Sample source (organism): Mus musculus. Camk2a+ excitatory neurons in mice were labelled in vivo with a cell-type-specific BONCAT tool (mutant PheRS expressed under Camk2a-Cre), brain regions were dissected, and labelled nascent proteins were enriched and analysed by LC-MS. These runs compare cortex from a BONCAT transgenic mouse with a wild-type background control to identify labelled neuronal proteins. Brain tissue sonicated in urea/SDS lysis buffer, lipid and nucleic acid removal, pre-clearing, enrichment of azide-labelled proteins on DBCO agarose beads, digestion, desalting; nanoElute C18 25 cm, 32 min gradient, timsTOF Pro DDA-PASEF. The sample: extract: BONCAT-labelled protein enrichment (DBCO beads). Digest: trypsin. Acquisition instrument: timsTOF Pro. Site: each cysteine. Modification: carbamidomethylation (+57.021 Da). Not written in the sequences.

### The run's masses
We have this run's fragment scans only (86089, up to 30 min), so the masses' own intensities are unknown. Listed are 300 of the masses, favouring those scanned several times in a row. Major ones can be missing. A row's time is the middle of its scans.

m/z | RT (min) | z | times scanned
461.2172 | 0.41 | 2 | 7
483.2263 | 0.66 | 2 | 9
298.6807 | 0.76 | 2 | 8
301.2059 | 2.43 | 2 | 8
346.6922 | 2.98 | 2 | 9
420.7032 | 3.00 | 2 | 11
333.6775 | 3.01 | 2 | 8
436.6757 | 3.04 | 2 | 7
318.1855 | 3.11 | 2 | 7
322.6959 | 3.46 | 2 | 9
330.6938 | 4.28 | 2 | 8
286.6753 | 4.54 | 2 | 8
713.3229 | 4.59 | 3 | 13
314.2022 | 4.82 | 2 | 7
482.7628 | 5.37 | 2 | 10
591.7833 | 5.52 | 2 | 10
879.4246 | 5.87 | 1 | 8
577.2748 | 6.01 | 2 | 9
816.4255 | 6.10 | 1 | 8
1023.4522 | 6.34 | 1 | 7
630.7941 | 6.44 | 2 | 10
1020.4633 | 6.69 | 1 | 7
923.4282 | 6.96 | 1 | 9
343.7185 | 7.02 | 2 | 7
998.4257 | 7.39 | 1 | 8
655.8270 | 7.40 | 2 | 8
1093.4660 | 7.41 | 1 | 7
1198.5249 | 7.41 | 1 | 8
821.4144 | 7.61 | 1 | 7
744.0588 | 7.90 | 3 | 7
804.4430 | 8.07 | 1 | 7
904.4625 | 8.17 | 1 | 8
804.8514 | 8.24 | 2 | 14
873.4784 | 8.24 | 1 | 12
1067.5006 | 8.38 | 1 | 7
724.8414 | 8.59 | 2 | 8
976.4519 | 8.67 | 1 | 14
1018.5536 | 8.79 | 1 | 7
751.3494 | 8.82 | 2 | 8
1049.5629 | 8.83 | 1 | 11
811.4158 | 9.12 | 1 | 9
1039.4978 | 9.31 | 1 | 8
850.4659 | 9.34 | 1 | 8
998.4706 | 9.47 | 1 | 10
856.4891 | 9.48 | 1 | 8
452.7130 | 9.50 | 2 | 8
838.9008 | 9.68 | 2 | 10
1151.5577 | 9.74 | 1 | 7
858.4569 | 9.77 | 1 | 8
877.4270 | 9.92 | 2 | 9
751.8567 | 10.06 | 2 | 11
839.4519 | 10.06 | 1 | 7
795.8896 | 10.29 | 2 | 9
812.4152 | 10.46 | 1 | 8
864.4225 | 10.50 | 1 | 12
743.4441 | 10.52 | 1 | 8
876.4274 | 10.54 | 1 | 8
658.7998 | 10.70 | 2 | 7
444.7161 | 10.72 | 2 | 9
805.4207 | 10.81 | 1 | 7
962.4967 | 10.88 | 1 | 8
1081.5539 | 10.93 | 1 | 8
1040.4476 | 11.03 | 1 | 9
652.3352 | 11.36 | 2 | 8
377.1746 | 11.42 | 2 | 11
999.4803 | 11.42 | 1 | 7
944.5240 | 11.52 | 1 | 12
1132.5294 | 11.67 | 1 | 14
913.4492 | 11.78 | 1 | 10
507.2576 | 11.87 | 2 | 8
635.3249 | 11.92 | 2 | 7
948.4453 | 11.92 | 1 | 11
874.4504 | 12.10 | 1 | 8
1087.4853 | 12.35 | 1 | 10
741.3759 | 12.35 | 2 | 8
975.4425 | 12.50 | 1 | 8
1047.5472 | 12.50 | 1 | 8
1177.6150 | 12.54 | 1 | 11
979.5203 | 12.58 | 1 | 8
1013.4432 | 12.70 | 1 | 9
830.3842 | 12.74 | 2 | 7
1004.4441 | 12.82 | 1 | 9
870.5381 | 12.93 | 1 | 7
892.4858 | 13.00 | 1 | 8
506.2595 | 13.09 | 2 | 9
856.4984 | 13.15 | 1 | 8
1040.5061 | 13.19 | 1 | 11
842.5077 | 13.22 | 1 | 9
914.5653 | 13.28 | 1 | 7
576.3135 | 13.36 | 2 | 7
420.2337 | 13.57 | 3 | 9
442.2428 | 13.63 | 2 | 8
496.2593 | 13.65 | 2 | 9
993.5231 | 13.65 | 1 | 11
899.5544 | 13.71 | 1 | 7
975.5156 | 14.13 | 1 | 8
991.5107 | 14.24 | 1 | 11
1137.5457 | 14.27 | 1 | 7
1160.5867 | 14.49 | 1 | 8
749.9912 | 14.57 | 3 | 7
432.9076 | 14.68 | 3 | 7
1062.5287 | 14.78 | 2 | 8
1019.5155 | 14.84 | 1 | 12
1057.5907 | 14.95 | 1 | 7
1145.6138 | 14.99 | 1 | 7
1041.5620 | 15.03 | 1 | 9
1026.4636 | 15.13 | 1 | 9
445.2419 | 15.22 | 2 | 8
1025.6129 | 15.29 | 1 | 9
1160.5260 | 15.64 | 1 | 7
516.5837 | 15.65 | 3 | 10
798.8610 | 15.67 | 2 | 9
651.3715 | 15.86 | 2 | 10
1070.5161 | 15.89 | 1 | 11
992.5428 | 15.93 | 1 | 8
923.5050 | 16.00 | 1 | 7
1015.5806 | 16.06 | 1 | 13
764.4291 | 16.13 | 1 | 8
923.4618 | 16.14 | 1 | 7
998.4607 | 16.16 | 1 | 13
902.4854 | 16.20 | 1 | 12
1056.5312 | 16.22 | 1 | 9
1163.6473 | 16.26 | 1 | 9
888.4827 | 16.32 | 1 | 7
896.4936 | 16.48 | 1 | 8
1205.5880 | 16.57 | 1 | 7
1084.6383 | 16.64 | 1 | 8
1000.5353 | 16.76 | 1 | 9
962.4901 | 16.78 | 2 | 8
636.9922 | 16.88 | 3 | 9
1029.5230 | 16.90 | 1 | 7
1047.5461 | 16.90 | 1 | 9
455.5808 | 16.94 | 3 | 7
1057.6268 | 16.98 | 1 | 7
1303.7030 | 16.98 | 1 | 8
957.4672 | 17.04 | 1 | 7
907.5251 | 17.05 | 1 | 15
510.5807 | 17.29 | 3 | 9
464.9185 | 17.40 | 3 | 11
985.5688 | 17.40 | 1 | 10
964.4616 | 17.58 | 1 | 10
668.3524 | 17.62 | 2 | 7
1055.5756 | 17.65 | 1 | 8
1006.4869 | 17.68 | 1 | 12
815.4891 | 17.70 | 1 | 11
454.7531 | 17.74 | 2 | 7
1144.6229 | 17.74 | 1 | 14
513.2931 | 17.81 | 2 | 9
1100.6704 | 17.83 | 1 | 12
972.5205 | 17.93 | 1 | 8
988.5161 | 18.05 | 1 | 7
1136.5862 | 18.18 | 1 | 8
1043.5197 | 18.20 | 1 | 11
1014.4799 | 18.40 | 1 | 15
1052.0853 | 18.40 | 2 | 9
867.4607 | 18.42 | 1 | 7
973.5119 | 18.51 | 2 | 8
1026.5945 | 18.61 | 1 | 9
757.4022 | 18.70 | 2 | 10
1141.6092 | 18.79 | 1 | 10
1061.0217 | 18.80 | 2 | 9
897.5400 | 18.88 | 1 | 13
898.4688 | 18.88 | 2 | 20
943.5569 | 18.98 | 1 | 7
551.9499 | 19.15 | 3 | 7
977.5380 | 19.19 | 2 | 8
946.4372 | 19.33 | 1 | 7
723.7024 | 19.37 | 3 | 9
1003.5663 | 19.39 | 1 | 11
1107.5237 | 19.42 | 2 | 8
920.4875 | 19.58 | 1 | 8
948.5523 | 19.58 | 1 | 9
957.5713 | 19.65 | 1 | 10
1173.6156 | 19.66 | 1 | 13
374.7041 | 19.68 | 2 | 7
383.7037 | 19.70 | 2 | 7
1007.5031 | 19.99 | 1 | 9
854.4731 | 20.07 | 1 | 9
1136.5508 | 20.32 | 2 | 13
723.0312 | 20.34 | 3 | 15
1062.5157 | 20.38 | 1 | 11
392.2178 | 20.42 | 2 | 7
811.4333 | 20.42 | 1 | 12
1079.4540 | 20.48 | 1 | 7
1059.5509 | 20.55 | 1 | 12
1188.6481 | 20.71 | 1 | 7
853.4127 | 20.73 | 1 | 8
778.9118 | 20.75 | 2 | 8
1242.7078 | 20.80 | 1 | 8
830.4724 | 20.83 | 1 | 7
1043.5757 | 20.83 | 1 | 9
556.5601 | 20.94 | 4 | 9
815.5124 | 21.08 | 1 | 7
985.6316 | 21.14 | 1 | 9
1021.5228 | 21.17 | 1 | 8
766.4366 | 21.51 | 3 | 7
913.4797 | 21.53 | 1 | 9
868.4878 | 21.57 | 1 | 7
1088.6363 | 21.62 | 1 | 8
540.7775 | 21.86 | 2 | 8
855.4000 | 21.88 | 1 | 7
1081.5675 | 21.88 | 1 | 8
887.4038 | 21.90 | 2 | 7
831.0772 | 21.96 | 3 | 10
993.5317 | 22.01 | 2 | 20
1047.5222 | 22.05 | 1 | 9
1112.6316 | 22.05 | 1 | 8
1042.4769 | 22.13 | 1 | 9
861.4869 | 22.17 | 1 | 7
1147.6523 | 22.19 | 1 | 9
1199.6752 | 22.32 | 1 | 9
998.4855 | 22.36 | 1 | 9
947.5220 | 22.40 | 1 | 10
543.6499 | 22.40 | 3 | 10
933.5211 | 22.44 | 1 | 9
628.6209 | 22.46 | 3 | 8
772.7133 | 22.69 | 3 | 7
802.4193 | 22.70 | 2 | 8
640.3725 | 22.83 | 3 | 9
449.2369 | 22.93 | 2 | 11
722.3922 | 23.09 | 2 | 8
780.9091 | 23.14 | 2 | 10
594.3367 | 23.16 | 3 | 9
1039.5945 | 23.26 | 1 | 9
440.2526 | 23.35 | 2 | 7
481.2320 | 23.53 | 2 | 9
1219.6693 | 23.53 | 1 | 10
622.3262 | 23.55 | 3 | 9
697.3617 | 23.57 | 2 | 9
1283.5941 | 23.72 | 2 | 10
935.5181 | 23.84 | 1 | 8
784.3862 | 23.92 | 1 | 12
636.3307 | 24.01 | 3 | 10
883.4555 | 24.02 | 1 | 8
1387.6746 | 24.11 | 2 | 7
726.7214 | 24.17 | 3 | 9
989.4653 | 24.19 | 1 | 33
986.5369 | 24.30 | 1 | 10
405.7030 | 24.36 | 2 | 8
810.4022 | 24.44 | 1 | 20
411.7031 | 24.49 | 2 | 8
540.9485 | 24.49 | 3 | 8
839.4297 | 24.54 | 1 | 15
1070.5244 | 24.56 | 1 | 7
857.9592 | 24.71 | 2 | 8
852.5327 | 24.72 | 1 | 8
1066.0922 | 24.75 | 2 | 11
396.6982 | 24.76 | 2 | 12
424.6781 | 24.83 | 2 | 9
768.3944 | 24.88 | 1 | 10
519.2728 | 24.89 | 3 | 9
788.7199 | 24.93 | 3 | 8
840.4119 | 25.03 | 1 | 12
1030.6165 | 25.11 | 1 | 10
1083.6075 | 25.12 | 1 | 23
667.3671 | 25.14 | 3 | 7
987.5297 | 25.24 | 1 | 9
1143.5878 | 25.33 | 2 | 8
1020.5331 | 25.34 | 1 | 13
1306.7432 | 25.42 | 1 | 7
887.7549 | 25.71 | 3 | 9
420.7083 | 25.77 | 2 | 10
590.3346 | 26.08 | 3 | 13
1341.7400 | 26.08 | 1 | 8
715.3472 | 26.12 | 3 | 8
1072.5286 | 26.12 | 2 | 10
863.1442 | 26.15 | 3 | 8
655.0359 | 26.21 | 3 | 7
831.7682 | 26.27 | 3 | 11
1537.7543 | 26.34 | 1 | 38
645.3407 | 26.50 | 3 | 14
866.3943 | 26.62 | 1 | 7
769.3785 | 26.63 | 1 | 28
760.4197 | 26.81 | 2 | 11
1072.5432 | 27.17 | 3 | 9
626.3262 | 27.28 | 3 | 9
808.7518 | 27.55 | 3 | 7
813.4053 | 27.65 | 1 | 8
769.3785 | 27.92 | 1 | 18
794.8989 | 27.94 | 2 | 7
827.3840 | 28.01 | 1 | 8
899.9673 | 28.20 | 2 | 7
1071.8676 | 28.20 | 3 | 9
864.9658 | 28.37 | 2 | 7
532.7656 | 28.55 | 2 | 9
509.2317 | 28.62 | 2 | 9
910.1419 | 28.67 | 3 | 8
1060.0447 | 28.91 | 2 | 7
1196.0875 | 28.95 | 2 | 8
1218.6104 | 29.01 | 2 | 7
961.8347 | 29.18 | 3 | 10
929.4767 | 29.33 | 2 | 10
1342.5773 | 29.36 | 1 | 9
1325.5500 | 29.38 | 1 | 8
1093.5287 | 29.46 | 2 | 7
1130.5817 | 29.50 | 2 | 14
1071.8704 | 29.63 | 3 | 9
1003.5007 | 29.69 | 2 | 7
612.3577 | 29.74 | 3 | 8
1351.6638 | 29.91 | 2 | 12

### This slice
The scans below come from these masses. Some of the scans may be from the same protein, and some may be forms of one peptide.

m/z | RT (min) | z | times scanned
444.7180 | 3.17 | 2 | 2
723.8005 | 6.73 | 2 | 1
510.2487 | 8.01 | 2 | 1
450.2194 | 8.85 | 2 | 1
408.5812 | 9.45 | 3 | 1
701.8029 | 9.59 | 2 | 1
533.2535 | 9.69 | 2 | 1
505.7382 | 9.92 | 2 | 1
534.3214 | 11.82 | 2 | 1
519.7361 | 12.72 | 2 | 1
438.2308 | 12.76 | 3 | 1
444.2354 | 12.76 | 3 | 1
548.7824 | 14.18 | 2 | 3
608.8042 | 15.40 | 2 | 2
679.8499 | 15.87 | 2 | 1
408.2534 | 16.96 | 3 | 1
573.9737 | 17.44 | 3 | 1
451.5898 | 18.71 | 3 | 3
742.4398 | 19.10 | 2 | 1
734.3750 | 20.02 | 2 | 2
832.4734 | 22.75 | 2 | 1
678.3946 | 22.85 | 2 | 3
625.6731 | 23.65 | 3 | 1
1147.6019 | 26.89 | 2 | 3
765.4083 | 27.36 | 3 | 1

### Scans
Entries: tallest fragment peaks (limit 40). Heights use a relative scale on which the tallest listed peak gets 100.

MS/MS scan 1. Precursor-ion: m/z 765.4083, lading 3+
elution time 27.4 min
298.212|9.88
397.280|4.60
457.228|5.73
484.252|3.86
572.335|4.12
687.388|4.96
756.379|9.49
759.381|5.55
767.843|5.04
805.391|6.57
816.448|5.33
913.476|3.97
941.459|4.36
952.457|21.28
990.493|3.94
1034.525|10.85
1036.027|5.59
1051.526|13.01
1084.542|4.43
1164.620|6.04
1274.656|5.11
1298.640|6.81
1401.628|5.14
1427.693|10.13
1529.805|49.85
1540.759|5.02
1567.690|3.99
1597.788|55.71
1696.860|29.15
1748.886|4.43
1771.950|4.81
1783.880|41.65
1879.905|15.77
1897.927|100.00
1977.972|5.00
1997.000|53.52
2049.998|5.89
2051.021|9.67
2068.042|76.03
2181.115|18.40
Best match: ILAVNSVGLEDVMHEDAVAALK, almost certain, 99%
From: Disks large homolog 4 (Dlg4, Q62108)
Peak labels: b3 (298.212); b4 (397.280); int(LEDV) (457.228); y8 (816.448); y19-NH3++ (990.493); y20++ (1034.525); y10 (1084.542); y12 (1298.640); y13 (1427.693); y14 (1540.759); y15 (1597.788); y16 (1696.860); y17 (1783.880); y18-H2O (1879.905); y18 (1897.927); y19 (1997.000); y20-H2O (2049.998); y20-NH3 (2051.021); y20 (2068.042); y21 (2181.115)

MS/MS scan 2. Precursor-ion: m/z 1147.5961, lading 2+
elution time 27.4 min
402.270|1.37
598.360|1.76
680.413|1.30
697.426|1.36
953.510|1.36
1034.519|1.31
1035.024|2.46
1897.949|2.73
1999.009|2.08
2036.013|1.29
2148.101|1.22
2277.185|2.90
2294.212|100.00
Best match: ILAVNSVGLEDVMHEDAVAALK, highly likely, 90%
From: Disks large homolog 4 (Dlg4, Q62108)
Peak labels: y4 (402.270); b6 (598.360); b7 (697.426); y9 (953.510); y20++ (1034.519); y20++ 13C (1035.024); y18 (1897.949); b21 (2148.101); prec (2294.212)

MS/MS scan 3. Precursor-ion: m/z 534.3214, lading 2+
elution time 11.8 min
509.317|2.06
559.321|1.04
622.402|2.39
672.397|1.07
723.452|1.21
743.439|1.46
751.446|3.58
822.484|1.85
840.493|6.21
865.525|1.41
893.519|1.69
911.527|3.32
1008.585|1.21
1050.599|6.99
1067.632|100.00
Best match: RAPALLEAAR, almost certain, 99%
From: PiggyBac transposable element-derived protein 5 (Pgbd5, D3YZI9)
Peak labels: b5 (509.317); y5 (559.321); b6 (622.402); y6 (672.397); a7 (723.452); y7 (743.439); b7 (751.446); b8 (822.484); y8 (840.493); a9 (865.525); b9 (893.519); y9 (911.527); prec (1067.632)

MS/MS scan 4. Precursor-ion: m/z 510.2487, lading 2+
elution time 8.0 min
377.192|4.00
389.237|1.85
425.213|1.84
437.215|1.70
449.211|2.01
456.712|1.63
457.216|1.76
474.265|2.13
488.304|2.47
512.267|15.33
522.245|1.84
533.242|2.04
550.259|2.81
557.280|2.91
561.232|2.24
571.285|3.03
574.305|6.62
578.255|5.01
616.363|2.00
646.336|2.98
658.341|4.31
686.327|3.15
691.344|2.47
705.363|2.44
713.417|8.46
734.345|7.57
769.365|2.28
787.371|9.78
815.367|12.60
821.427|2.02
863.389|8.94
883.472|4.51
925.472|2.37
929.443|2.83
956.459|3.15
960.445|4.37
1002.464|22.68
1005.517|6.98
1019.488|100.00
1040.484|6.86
Best match: REYEID(-h2o)GR, about even, 40%; alternatively anything else, about even, 60%
From: Disks large homolog 4 (Dlg4, Q62108), if the peptide is right
Peak labels: y4-NH3 (425.213); b3 (449.211); a4 (550.259); b4-NH3 (561.232); y5 (571.285); b4 (578.255); b5 (691.344); y6 (734.345); y7 (863.389); prec (1019.488)

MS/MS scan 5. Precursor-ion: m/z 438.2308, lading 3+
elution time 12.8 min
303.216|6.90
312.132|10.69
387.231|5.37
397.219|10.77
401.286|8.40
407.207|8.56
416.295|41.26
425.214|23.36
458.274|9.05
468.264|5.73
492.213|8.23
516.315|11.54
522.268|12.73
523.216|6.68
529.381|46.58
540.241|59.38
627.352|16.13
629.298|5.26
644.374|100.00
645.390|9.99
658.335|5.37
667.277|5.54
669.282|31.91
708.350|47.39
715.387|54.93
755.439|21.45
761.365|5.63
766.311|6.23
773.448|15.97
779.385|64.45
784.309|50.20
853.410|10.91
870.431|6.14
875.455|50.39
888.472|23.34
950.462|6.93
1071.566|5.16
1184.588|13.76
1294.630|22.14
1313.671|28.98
Best match: QNS(-h2o)LDEDLIRK, more likely than not, 75%; alternatively QNSLD(-h2o)EDLIRK, less likely, 5%; alternatively anything else, less likely, 20%
Localization is not certain.
From: Ubiquitin-like modifier-activating enzyme 1 (Uba1, Q02053)
Peak labels for the leading candidate: y2 (303.216); b3 (312.132); y6++ (387.231); a4 (397.219); b4-H2O (407.207); y3 (416.295); b4 (425.214); b5-NH3 (523.216); y4 (529.381); b5 (540.241); b6 (669.282); y6-H2O (755.439); b7-H2O (766.311); y6 (773.448); b7 (784.309); y7 (888.472)

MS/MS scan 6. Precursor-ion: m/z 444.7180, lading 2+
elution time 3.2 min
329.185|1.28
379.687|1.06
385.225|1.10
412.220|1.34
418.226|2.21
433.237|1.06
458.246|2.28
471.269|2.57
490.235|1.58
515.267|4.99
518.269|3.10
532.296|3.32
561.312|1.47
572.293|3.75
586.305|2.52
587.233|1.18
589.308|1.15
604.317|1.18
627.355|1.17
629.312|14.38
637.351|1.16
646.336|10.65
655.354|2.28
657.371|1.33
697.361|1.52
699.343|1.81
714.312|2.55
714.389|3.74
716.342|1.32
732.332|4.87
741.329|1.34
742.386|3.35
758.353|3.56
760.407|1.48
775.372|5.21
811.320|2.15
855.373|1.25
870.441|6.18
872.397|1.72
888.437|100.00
Best match: (ac)-AEGGGGSRR, almost certain, 99%
From: PiggyBac transposable element-derived protein 5 (Pgbd5, D3YZI9)
Peak labels: y8-NH3++ (379.687); y4-NH3 (458.246); y5-NH3 (515.267); y5 (532.296); y6-NH3 (572.293); y6 (589.308); y7-NH3 (629.312); y7 (646.336); b8 (714.312); y8-NH3 (758.353); y8 (775.372)

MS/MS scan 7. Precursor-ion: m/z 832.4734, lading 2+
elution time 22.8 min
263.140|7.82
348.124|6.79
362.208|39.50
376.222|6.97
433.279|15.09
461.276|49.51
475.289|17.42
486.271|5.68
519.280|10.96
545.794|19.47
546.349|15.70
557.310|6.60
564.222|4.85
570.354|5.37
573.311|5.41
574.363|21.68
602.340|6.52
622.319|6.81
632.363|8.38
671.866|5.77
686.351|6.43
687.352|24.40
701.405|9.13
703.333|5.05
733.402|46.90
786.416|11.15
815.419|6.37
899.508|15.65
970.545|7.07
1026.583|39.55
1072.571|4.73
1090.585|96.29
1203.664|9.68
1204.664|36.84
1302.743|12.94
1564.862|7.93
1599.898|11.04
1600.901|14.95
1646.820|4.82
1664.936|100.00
Best match: VVYVLPM(ox)LTIKEDK, highly likely, 95%; alternatively VYVVLPM(ox)LTIKEDK, less likely, 5%
These differ by one swap of neighbours.
From: Leucine--tRNA ligase, cytoplasmic (Lars1, Q8BMJ2)
Peak labels for the leading candidate: int(VY) (263.140); b3 (362.208); int(YVL) (376.222); a4 (433.279); b4 (461.276); int(VYVL) (475.289); y4 (519.280); y9++ (545.794); b5 (574.363); y10++ (602.340); y5 (632.363); y6 (733.402); y9-CH4SO (1026.583); y9-H2O (1072.571); y9 (1090.585); y10 (1203.664); y11 (1302.743); y13 (1564.862)

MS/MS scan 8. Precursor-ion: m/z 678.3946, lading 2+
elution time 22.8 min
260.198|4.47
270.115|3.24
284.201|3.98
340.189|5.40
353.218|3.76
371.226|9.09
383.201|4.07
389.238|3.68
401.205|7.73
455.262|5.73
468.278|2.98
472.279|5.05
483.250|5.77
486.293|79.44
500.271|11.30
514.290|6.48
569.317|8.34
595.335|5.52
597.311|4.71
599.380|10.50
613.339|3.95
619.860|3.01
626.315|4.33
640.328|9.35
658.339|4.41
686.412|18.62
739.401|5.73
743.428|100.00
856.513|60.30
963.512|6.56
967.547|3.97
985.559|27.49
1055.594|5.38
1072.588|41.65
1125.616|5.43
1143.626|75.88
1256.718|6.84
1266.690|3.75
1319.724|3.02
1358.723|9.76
Best match: VIASELGSLPELK, almost certain, 99%
From: Leucine--tRNA ligase, cytoplasmic (Lars1, Q8BMJ2)
Peak labels: y2 (260.198); b3 (284.201); int(LPE) (340.189); b4-H2O (353.218); b4 (371.226); y3 (389.238); int(IASE) (401.205); y4-H2O (468.278); a5 (472.279); y4 (486.293); b5 (500.271); b6-H2O (595.335); y5 (599.380); y12-H2O++ (619.860); y6 (686.412); b8-H2O (739.401); y7 (743.428); y8 (856.513); b10 (967.547); y9 (985.559); y10 (1072.588); y11-H2O (1125.616); y11 (1143.626); y12 (1256.718)

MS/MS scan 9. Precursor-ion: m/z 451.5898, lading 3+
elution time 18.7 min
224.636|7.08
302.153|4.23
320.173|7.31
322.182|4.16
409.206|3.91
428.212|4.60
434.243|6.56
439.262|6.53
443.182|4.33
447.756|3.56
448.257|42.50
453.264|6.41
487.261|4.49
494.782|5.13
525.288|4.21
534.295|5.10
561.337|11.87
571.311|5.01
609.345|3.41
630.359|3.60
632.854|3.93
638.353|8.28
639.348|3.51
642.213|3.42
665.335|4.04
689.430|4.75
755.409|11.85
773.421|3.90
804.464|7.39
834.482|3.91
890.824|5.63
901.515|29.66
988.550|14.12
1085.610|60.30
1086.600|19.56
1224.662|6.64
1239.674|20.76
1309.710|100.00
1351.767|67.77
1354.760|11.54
Best match: AT(-h2o)LPSPDKLPGFK, highly likely, 85%; alternatively anything else, less likely, 15%
From: Ubiquitin-like modifier-activating enzyme 1 (Uba1, Q02053)
Peak labels: int(PGF) (302.153); int(SPDK) (428.212); b5-H2O (434.243); y4 (448.257); b9++ (453.264); y9++ (494.782); y10-H2O++ (534.295); y5 (561.337); y12-NH3++ (632.854); int(PSPDKL) (638.353); y6 (689.430); y7 (804.464); y8 (901.515); y9 (988.550); y10 (1085.610)

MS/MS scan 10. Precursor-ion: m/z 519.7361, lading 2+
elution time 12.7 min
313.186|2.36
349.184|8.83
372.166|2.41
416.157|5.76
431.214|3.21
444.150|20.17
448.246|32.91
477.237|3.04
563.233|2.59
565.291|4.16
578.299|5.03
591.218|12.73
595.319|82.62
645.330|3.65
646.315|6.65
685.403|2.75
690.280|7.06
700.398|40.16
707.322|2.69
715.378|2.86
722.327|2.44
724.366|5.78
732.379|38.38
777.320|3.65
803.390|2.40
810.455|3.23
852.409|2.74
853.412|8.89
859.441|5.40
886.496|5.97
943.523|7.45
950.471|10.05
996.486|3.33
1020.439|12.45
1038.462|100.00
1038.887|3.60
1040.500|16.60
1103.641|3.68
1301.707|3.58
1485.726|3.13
Best match: (fo)-DYHFVSSR, more likely than not, 70%; alternatively anything else, less likely, 30%
From: Disks large homolog 4 (Dlg4, Q62108), if the peptide is right
Peak labels: y3 (349.184); a3 (416.157); b3 (444.150); y4 (448.246); y5-NH3 (578.299); b4 (591.218); y5 (595.319); b5 (690.280); y6 (732.379); b6 (777.320); prec (1038.462)

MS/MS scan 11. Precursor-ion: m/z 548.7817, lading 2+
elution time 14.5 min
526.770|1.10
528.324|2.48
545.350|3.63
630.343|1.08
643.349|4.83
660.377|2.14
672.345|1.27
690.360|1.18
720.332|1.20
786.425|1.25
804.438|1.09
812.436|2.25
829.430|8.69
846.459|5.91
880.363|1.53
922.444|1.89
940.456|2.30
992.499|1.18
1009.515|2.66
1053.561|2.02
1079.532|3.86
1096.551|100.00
Best match: SYWDTLRR, almost certain, 99%
From: Calcium uptake protein 3, mitochondrial (Micu3, Q9CTY5)
Peak labels: y4-NH3 (528.324); y4 (545.350); y5-NH3 (643.349); y5 (660.377); y6-NH3 (829.430); y6 (846.459); b7 (922.444); y7-NH3 (992.499); y7 (1009.515); prec (1096.551)

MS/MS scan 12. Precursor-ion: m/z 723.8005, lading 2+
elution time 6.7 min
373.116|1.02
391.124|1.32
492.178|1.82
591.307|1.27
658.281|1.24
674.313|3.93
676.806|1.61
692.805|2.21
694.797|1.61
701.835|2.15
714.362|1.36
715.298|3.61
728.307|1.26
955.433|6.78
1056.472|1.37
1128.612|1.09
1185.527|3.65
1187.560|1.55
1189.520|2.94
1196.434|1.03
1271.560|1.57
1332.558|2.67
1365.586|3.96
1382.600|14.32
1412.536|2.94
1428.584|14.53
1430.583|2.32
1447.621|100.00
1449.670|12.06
Best match: NM(ox)ETFCEESRK, highly likely, 90%
From: Leucine--tRNA ligase, cytoplasmic (Lars1, Q8BMJ2)
Peak labels: b3-H2O (373.116); b3 (391.124); b4 (492.178); y10-NH3++ (658.281); prec-NH3++ (715.298); y7 (955.433); y8 (1056.472); y9 (1185.527); y10 (1332.558)

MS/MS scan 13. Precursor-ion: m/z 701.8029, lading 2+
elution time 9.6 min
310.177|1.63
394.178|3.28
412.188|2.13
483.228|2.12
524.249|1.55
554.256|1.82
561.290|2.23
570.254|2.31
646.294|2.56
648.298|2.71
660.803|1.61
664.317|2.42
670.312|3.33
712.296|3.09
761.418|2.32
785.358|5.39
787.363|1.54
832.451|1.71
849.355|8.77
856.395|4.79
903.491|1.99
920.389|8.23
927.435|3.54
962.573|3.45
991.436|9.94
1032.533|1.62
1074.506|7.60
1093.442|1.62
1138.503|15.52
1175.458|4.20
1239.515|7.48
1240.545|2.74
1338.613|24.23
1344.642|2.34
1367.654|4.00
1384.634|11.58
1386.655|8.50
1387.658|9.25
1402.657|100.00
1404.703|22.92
Best match: YTFAAHM(ox)D(-h2o)GTYK, about even, 45%; alternatively YTFAAHM(ox)DGT(-h2o)YK, about even, 40%
Localization is not certain.
From: Transmembrane emp24 domain-containing protein 2 (Tmed2, Q9R0Q3)
Peak labels for the leading candidate: y2 (310.177); b3-H2O (394.178); b3 (412.188); b4 (483.228); b5 (554.256); y6-CH4SO (648.298); y6 (712.296); y7-CH4SO (785.358); y7 (849.355); y8-CH4SO (856.395); y8 (920.389); y9-CH4SO (927.435); y9 (991.436); y10-CH4SO (1074.506); b10 (1093.442); y10 (1138.503)

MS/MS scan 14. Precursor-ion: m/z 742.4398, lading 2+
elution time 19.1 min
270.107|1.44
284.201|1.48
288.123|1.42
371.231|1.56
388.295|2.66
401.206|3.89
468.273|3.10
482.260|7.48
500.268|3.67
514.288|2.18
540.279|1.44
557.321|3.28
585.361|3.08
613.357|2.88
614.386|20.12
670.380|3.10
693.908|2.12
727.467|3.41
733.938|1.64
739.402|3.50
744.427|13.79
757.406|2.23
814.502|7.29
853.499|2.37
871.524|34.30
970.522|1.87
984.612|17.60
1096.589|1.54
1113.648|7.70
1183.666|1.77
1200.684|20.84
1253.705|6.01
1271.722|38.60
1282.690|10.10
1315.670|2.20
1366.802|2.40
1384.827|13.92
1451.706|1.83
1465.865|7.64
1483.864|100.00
Against scan 8, the neutral mass is about 128.09 Da heavier. Shared peaks include scan 8's b3, b4 and b5. Moved by the same mass: that scan's y2 to 388.295 (y3 here), y4 to 614.386 (y5 here), y5 to 727.467 (y6 here), y6 to 814.502 (y7 here), y7 to 871.524 (y8 here).
Best match: VIASELGSLPELKK, almost certain, 99%
From: Leucine--tRNA ligase, cytoplasmic (Lars1, Q8BMJ2)
Peak labels: b3 (284.201); b4 (371.231); y3 (388.295); int(IASE) (401.206); b5-H2O (482.260); b5 (500.268); y10++ (557.321); a6 (585.361); b6 (613.357); y5 (614.386); b7 (670.380); y6 (727.467); prec-NH3++ (733.938); b8-H2O (739.402); b8 (757.406); y7 (814.502); y8-H2O (853.499); y8 (871.524); y9 (984.612); b11 (1096.589); y10 (1113.648); y11-NH3 (1183.666); y11 (1200.684); y12-H2O (1253.705); y12 (1271.722); y13-H2O (1366.802); y13 (1384.827); prec (1483.864)

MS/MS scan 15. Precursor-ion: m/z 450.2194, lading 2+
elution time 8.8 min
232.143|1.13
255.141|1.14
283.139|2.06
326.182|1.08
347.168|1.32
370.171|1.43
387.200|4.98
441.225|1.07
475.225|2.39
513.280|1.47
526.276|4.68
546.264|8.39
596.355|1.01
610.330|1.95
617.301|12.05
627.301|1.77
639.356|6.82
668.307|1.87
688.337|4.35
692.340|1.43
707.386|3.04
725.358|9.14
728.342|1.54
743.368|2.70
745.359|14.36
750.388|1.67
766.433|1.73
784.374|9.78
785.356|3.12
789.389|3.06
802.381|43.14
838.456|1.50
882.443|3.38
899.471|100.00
Best match: PGGAAAQDGR, almost certain, 99%
From: Disks large homolog 4 (Dlg4, Q62108)
Peak labels: y2 (232.143); b4 (283.139); y3 (347.168); y4 (475.225); y5 (546.264); y6 (617.301); b8 (668.307); y7 (688.337); y8 (745.359); y9-H2O (784.374); y9-NH3 (785.356); y9 (802.381)

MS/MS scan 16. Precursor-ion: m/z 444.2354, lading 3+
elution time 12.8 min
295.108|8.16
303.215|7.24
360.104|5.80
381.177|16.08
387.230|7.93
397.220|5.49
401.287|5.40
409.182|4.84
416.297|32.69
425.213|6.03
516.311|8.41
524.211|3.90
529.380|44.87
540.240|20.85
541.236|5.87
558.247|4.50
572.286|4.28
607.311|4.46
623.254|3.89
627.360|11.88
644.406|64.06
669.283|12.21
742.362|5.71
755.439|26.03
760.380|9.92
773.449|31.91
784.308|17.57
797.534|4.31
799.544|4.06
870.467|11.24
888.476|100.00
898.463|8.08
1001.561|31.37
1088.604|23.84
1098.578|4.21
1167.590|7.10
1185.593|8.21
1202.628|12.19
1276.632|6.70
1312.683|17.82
Best match: QNSLDEDLIRK, almost certain, 99%
From: Ubiquitin-like modifier-activating enzyme 1 (Uba1, Q02053)
Peak labels: y2 (303.215); int(DED) (360.104); y6++ (387.230); y3 (416.297); b4-H2O (425.213); y4 (529.380); b5-H2O (540.240); b5 (558.247); y5 (644.406); b6-H2O (669.283); y6-H2O (755.439); y6 (773.449); b7-H2O (784.308); y7-H2O (870.467); y7 (888.476); y8 (1001.561); y9 (1088.604); y10 (1202.628)

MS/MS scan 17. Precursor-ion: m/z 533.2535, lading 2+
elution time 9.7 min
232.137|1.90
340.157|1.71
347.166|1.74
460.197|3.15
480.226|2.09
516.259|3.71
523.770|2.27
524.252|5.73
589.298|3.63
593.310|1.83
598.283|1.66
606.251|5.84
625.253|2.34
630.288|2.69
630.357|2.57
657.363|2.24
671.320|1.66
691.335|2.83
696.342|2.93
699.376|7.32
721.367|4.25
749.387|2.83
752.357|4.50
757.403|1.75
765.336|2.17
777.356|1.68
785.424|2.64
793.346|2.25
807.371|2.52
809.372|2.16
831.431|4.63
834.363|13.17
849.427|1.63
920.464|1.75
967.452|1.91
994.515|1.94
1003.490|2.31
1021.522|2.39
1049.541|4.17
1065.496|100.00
Best match: (fo)-REYEIDGR, more likely than not, 70%; alternatively anything else, less likely, 30%
From: Disks large homolog 4 (Dlg4, Q62108), if the peptide is right
Peak labels: y2 (232.137); y3 (347.166); prec-H2O++ (524.252); y5 (589.298); b4 (606.251); y6 (752.357); b6 (834.363); prec (1065.496)

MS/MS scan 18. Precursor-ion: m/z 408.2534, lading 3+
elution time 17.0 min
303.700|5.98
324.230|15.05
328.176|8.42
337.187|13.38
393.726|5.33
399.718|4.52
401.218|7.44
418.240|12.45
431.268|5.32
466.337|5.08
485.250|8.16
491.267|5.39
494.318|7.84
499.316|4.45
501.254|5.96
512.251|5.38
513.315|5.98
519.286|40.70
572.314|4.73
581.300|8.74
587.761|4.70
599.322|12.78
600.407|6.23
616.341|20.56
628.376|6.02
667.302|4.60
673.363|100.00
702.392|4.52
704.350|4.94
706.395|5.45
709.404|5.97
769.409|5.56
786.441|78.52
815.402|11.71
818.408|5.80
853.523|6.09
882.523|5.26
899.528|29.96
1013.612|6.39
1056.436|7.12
Best match: PIIILGPTKDR, almost certain, 99%
From: Disks large homolog 4 (Dlg4, Q62108)
Peak labels: b3 (324.230); y6-H2O++ (328.176); y6++ (337.187); y7++ (393.726); y3-NH3 (401.218); y3 (418.240); y4 (519.286); y5-NH3 (599.322); y5 (616.341); y6 (673.363); y7-NH3 (769.409); y7 (786.441); y8 (899.528)

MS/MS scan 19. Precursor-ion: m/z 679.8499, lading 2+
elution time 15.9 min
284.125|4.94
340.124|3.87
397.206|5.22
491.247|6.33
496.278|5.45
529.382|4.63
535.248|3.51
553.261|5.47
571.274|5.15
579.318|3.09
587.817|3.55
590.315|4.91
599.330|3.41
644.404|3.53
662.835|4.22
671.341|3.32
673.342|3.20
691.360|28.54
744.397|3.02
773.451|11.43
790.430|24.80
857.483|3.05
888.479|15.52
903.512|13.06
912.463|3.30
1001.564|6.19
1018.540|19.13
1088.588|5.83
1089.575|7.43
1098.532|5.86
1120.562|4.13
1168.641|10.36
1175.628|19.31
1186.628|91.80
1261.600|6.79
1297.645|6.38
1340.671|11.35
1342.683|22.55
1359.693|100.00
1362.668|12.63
Best match: (fo)-QNSLDEDLIRK, about even, 40%; alternatively anything else, about even, 60%
From: Ubiquitin-like modifier-activating enzyme 1 (Uba1, Q02053), if the peptide is right
Peak labels: b3-H2O (340.124); y4 (529.382); y5 (644.404); prec-NH3++ (671.341); y6 (773.451); y7 (888.479); y8 (1001.564); y9 (1088.588)

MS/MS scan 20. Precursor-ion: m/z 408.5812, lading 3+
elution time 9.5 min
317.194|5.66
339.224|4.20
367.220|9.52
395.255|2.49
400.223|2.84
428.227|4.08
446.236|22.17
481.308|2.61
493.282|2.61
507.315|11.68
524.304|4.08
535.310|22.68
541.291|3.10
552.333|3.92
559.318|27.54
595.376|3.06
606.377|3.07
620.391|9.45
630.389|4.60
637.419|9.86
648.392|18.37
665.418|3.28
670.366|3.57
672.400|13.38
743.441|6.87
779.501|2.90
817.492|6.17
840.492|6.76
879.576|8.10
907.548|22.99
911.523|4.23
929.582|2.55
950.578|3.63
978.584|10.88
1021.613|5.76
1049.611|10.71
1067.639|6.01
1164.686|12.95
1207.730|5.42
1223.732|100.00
Compared with scan 3, the neutral mass is about 156.09 Da heavier. Shared peaks include that scan's y5, y6, y7, y8 and y9. Shifted by that mass: scan 3's b5 to 665.418 (b6 here), b7 to 907.548 (b8 here), b8 to 978.584 (b9 here), b9 to 1049.611 (b10 here).
Best match: RRAPALLEAAR, almost certain, 99%
From: PiggyBac transposable element-derived protein 5 (Pgbd5, D3YZI9)
Peak labels: y3 (317.194); b3-NH3 (367.220); y4-H2O (428.227); y4 (446.236); b4 (481.308); int(PALLE) (524.304); b5-NH3 (535.310); b5 (552.333); y5 (559.318); b6-NH3 (648.392); b6 (665.418); y6 (672.400); y7 (743.441); y8 (840.492); b8 (907.548); y9 (911.523); b9 (978.584); b10 (1049.611); y10 (1067.639); prec (1223.732)

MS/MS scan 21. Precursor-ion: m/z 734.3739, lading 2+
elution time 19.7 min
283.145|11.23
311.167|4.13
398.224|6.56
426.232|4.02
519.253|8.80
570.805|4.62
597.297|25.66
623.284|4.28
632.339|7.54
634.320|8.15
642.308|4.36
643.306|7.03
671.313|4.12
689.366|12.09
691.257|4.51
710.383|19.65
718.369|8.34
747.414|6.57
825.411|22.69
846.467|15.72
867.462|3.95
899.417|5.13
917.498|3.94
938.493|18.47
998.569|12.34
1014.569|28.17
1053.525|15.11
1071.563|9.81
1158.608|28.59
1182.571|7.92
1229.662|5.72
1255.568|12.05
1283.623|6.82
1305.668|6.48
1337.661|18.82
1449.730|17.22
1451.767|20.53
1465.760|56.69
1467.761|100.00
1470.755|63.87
Best match: AITEDLDLYATSR, almost certain, 99%
From: Calcium uptake protein 3, mitochondrial (Micu3, Q9CTY5)
Peak labels: y5 (597.297); y11++ (642.308); y6 (710.383); y7 (825.411); y8 (938.493); y9 (1053.525); y10 (1182.571); y11 (1283.623)

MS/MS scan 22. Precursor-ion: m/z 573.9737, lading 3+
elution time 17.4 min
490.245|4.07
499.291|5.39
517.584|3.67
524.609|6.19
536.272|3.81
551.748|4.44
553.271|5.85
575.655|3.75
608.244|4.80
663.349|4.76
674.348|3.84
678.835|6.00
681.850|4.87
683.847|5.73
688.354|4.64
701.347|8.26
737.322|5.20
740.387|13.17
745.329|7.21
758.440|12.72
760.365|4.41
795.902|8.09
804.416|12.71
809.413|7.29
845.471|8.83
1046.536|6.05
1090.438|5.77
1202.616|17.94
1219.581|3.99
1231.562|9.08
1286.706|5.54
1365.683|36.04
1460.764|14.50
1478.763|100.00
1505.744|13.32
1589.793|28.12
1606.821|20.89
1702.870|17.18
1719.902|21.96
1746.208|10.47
Best match: LQLYGYHSPTNSVLK, highly likely, 90%
From: Calcium uptake protein 3, mitochondrial (Micu3, Q9CTY5)
Peak labels: y7 (758.440); y8 (845.471); y11 (1202.616); y12 (1365.683); y13-H2O (1460.764); y13 (1478.763); y14-NH3 (1589.793); y14 (1606.821); prec (1719.902)

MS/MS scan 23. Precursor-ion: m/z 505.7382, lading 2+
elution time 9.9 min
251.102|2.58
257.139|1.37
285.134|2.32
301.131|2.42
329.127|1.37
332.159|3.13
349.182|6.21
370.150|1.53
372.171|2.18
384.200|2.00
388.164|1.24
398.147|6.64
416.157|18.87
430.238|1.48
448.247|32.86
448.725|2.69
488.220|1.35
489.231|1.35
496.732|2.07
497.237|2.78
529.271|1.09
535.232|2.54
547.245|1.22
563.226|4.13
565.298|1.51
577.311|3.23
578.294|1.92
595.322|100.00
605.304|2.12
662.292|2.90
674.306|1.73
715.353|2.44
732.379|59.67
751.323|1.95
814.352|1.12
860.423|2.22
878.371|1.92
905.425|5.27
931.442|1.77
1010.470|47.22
Best match: DYHFVSSR, almost certain, 99%
From: Disks large homolog 4 (Dlg4, Q62108)
Peak labels: a2 (251.102); int(HF-CO) (257.139); int(HF) (285.134); int(YH) (301.131); y3-NH3 (332.159); y3 (349.182); int(HFV) (384.200); a3 (388.164); b3-H2O (398.147); b3 (416.157); y4-H2O (430.238); y4 (448.247); prec-H2O++ (496.732); a4 (535.232); b4 (563.226); y5-H2O (577.311); y5-NH3 (578.294); y5 (595.322); b5 (662.292); y6-NH3 (715.353); y6 (732.379); prec (1010.470)

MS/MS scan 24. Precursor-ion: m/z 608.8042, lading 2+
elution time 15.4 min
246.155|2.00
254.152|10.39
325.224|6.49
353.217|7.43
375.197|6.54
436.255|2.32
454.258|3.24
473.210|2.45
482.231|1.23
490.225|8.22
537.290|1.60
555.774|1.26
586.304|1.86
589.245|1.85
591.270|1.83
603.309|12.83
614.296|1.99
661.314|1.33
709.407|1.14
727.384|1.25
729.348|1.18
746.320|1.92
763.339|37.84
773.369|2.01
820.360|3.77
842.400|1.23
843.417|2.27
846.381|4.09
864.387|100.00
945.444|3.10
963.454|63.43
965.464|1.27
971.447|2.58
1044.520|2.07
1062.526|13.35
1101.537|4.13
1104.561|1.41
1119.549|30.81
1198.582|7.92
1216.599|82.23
Best match: PGVVTCLDEAR, almost certain, 99%
From: Ubiquitin-like modifier-activating enzyme 1 (Uba1, Q02053)
Peak labels: y2 (246.155); b3 (254.152); a4 (325.224); b4 (353.217); y3 (375.197); b5-H2O (436.255); y8++ (482.231); y4 (490.225); a6 (586.304); y5 (603.309); b6 (614.296); b7 (727.384); y6-NH3 (746.320); y6 (763.339); b8 (842.400); y7-H2O (846.381); y7 (864.387); y8-H2O (945.444); y8 (963.454); b9 (971.447); y9-H2O (1044.520); y9 (1062.526); y10-H2O (1101.537); y10 (1119.549); prec (1216.599)

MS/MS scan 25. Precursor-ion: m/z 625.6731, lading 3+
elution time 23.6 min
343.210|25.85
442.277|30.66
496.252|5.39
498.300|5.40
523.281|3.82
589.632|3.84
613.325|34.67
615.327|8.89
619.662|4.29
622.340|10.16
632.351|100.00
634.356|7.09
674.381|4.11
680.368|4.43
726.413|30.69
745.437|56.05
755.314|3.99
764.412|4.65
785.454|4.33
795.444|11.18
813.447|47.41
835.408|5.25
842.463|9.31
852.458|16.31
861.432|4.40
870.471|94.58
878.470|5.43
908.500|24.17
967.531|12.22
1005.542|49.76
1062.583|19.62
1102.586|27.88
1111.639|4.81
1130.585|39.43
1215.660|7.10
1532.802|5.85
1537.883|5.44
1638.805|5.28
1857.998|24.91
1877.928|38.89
Best match: RVIEDLSGPYIW(kyn)VPAR, highly likely, 90%
From: Disks large homolog 4 (Dlg4, Q62108)
Peak labels: y3 (343.210); y4 (442.277); b4 (498.300); y9-NH3++ (523.281); b5 (613.325); y5-NH3 (615.327); prec-H2O+++ (619.662); b11++ (622.340); y5 (632.351); y12-H2O++ (680.368); b6 (726.413); y6 (745.437); a7 (785.454); b7-H2O (795.444); b7 (813.447); b8-H2O (852.458); b8 (870.471); y7 (908.500); b9 (967.531); y8 (1005.542); y9 (1062.583); a10 (1102.586); b10 (1130.585); b13 (1532.802)

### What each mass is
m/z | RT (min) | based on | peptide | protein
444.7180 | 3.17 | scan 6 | (ac)-AEGGGGSRR | Pgbd5
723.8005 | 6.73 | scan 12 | NM(ox)ETFCEESRK | Lars1
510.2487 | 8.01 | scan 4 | REYEID(-h2o)GR (only a guess) | Dlg4, if the peptide is right
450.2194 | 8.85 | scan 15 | PGGAAAQDGR | Dlg4
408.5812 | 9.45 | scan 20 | RRAPALLEAAR | Pgbd5
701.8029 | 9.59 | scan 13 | YTFAAHM(ox)D(-h2o)GTYK (site uncertain) | Tmed2
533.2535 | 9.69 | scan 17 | (fo)-REYEIDGR (uncertain) | Dlg4, if the peptide is right
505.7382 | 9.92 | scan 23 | DYHFVSSR | Dlg4
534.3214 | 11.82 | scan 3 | RAPALLEAAR | Pgbd5
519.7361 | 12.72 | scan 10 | (fo)-DYHFVSSR (uncertain) | Dlg4, if the peptide is right
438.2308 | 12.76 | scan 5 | QNS(-h2o)LDEDLIRK (site uncertain) | Uba1
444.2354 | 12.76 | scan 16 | QNSLDEDLIRK | Uba1
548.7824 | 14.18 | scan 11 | SYWDTLRR | Micu3
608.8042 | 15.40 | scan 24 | PGVVTCLDEAR | Uba1
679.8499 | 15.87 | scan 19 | (fo)-QNSLDEDLIRK (only a guess) | Uba1, if the peptide is right
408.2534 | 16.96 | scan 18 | PIIILGPTKDR | Dlg4
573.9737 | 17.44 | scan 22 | LQLYGYHSPTNSVLK | Micu3
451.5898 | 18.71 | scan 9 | AT(-h2o)LPSPDKLPGFK | Uba1
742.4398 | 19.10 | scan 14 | VIASELGSLPELKK | Lars1
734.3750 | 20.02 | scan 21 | AITEDLDLYATSR | Micu3
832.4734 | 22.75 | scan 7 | VVYVLPM(ox)LTIKEDK | Lars1
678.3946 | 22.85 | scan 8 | VIASELGSLPELK | Lars1
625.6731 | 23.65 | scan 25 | RVIEDLSGPYIW(kyn)VPAR | Dlg4
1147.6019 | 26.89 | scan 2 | ILAVNSVGLEDVMHEDAVAALK | Dlg4
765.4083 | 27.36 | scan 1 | ILAVNSVGLEDVMHEDAVAALK | Dlg4

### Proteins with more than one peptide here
- Scans 1, 2, 15, 18, 23 and 25: 5 peptides of Disks large homolog 4 (Dlg4, Q62108). These scans cover residues 101-110, 212-233, 536-546, 579-586 and 706-721 of its 724 residues. Scans 4, 10 and 17 may belong here too.
- Scans 3, 6 and 20: 3 peptides of PiggyBac transposable element-derived protein 5 (Pgbd5, D3YZI9). These scans cover residues 2-20 of its 523 residues.
- Scans 5, 9, 16 and 24: 3 peptides of Ubiquitin-like modifier-activating enzyme 1 (Uba1, Q02053). These scans cover residues 229-239, 375-385 and 831-843 of its 1058 residues. Scan 19 may belong here too.
- Scans 7, 8, 12 and 14: 4 peptides of Leucine--tRNA ligase, cytoplasmic (Lars1, Q8BMJ2). These scans cover residues 373-386, 551-561 and 973-986 of its 1178 residues.
- Scans 11, 21 and 22: 3 peptides of Calcium uptake protein 3, mitochondrial (Micu3, Q9CTY5). These scans cover residues 126-138, 278-292 and 302-309 of its 523 residues.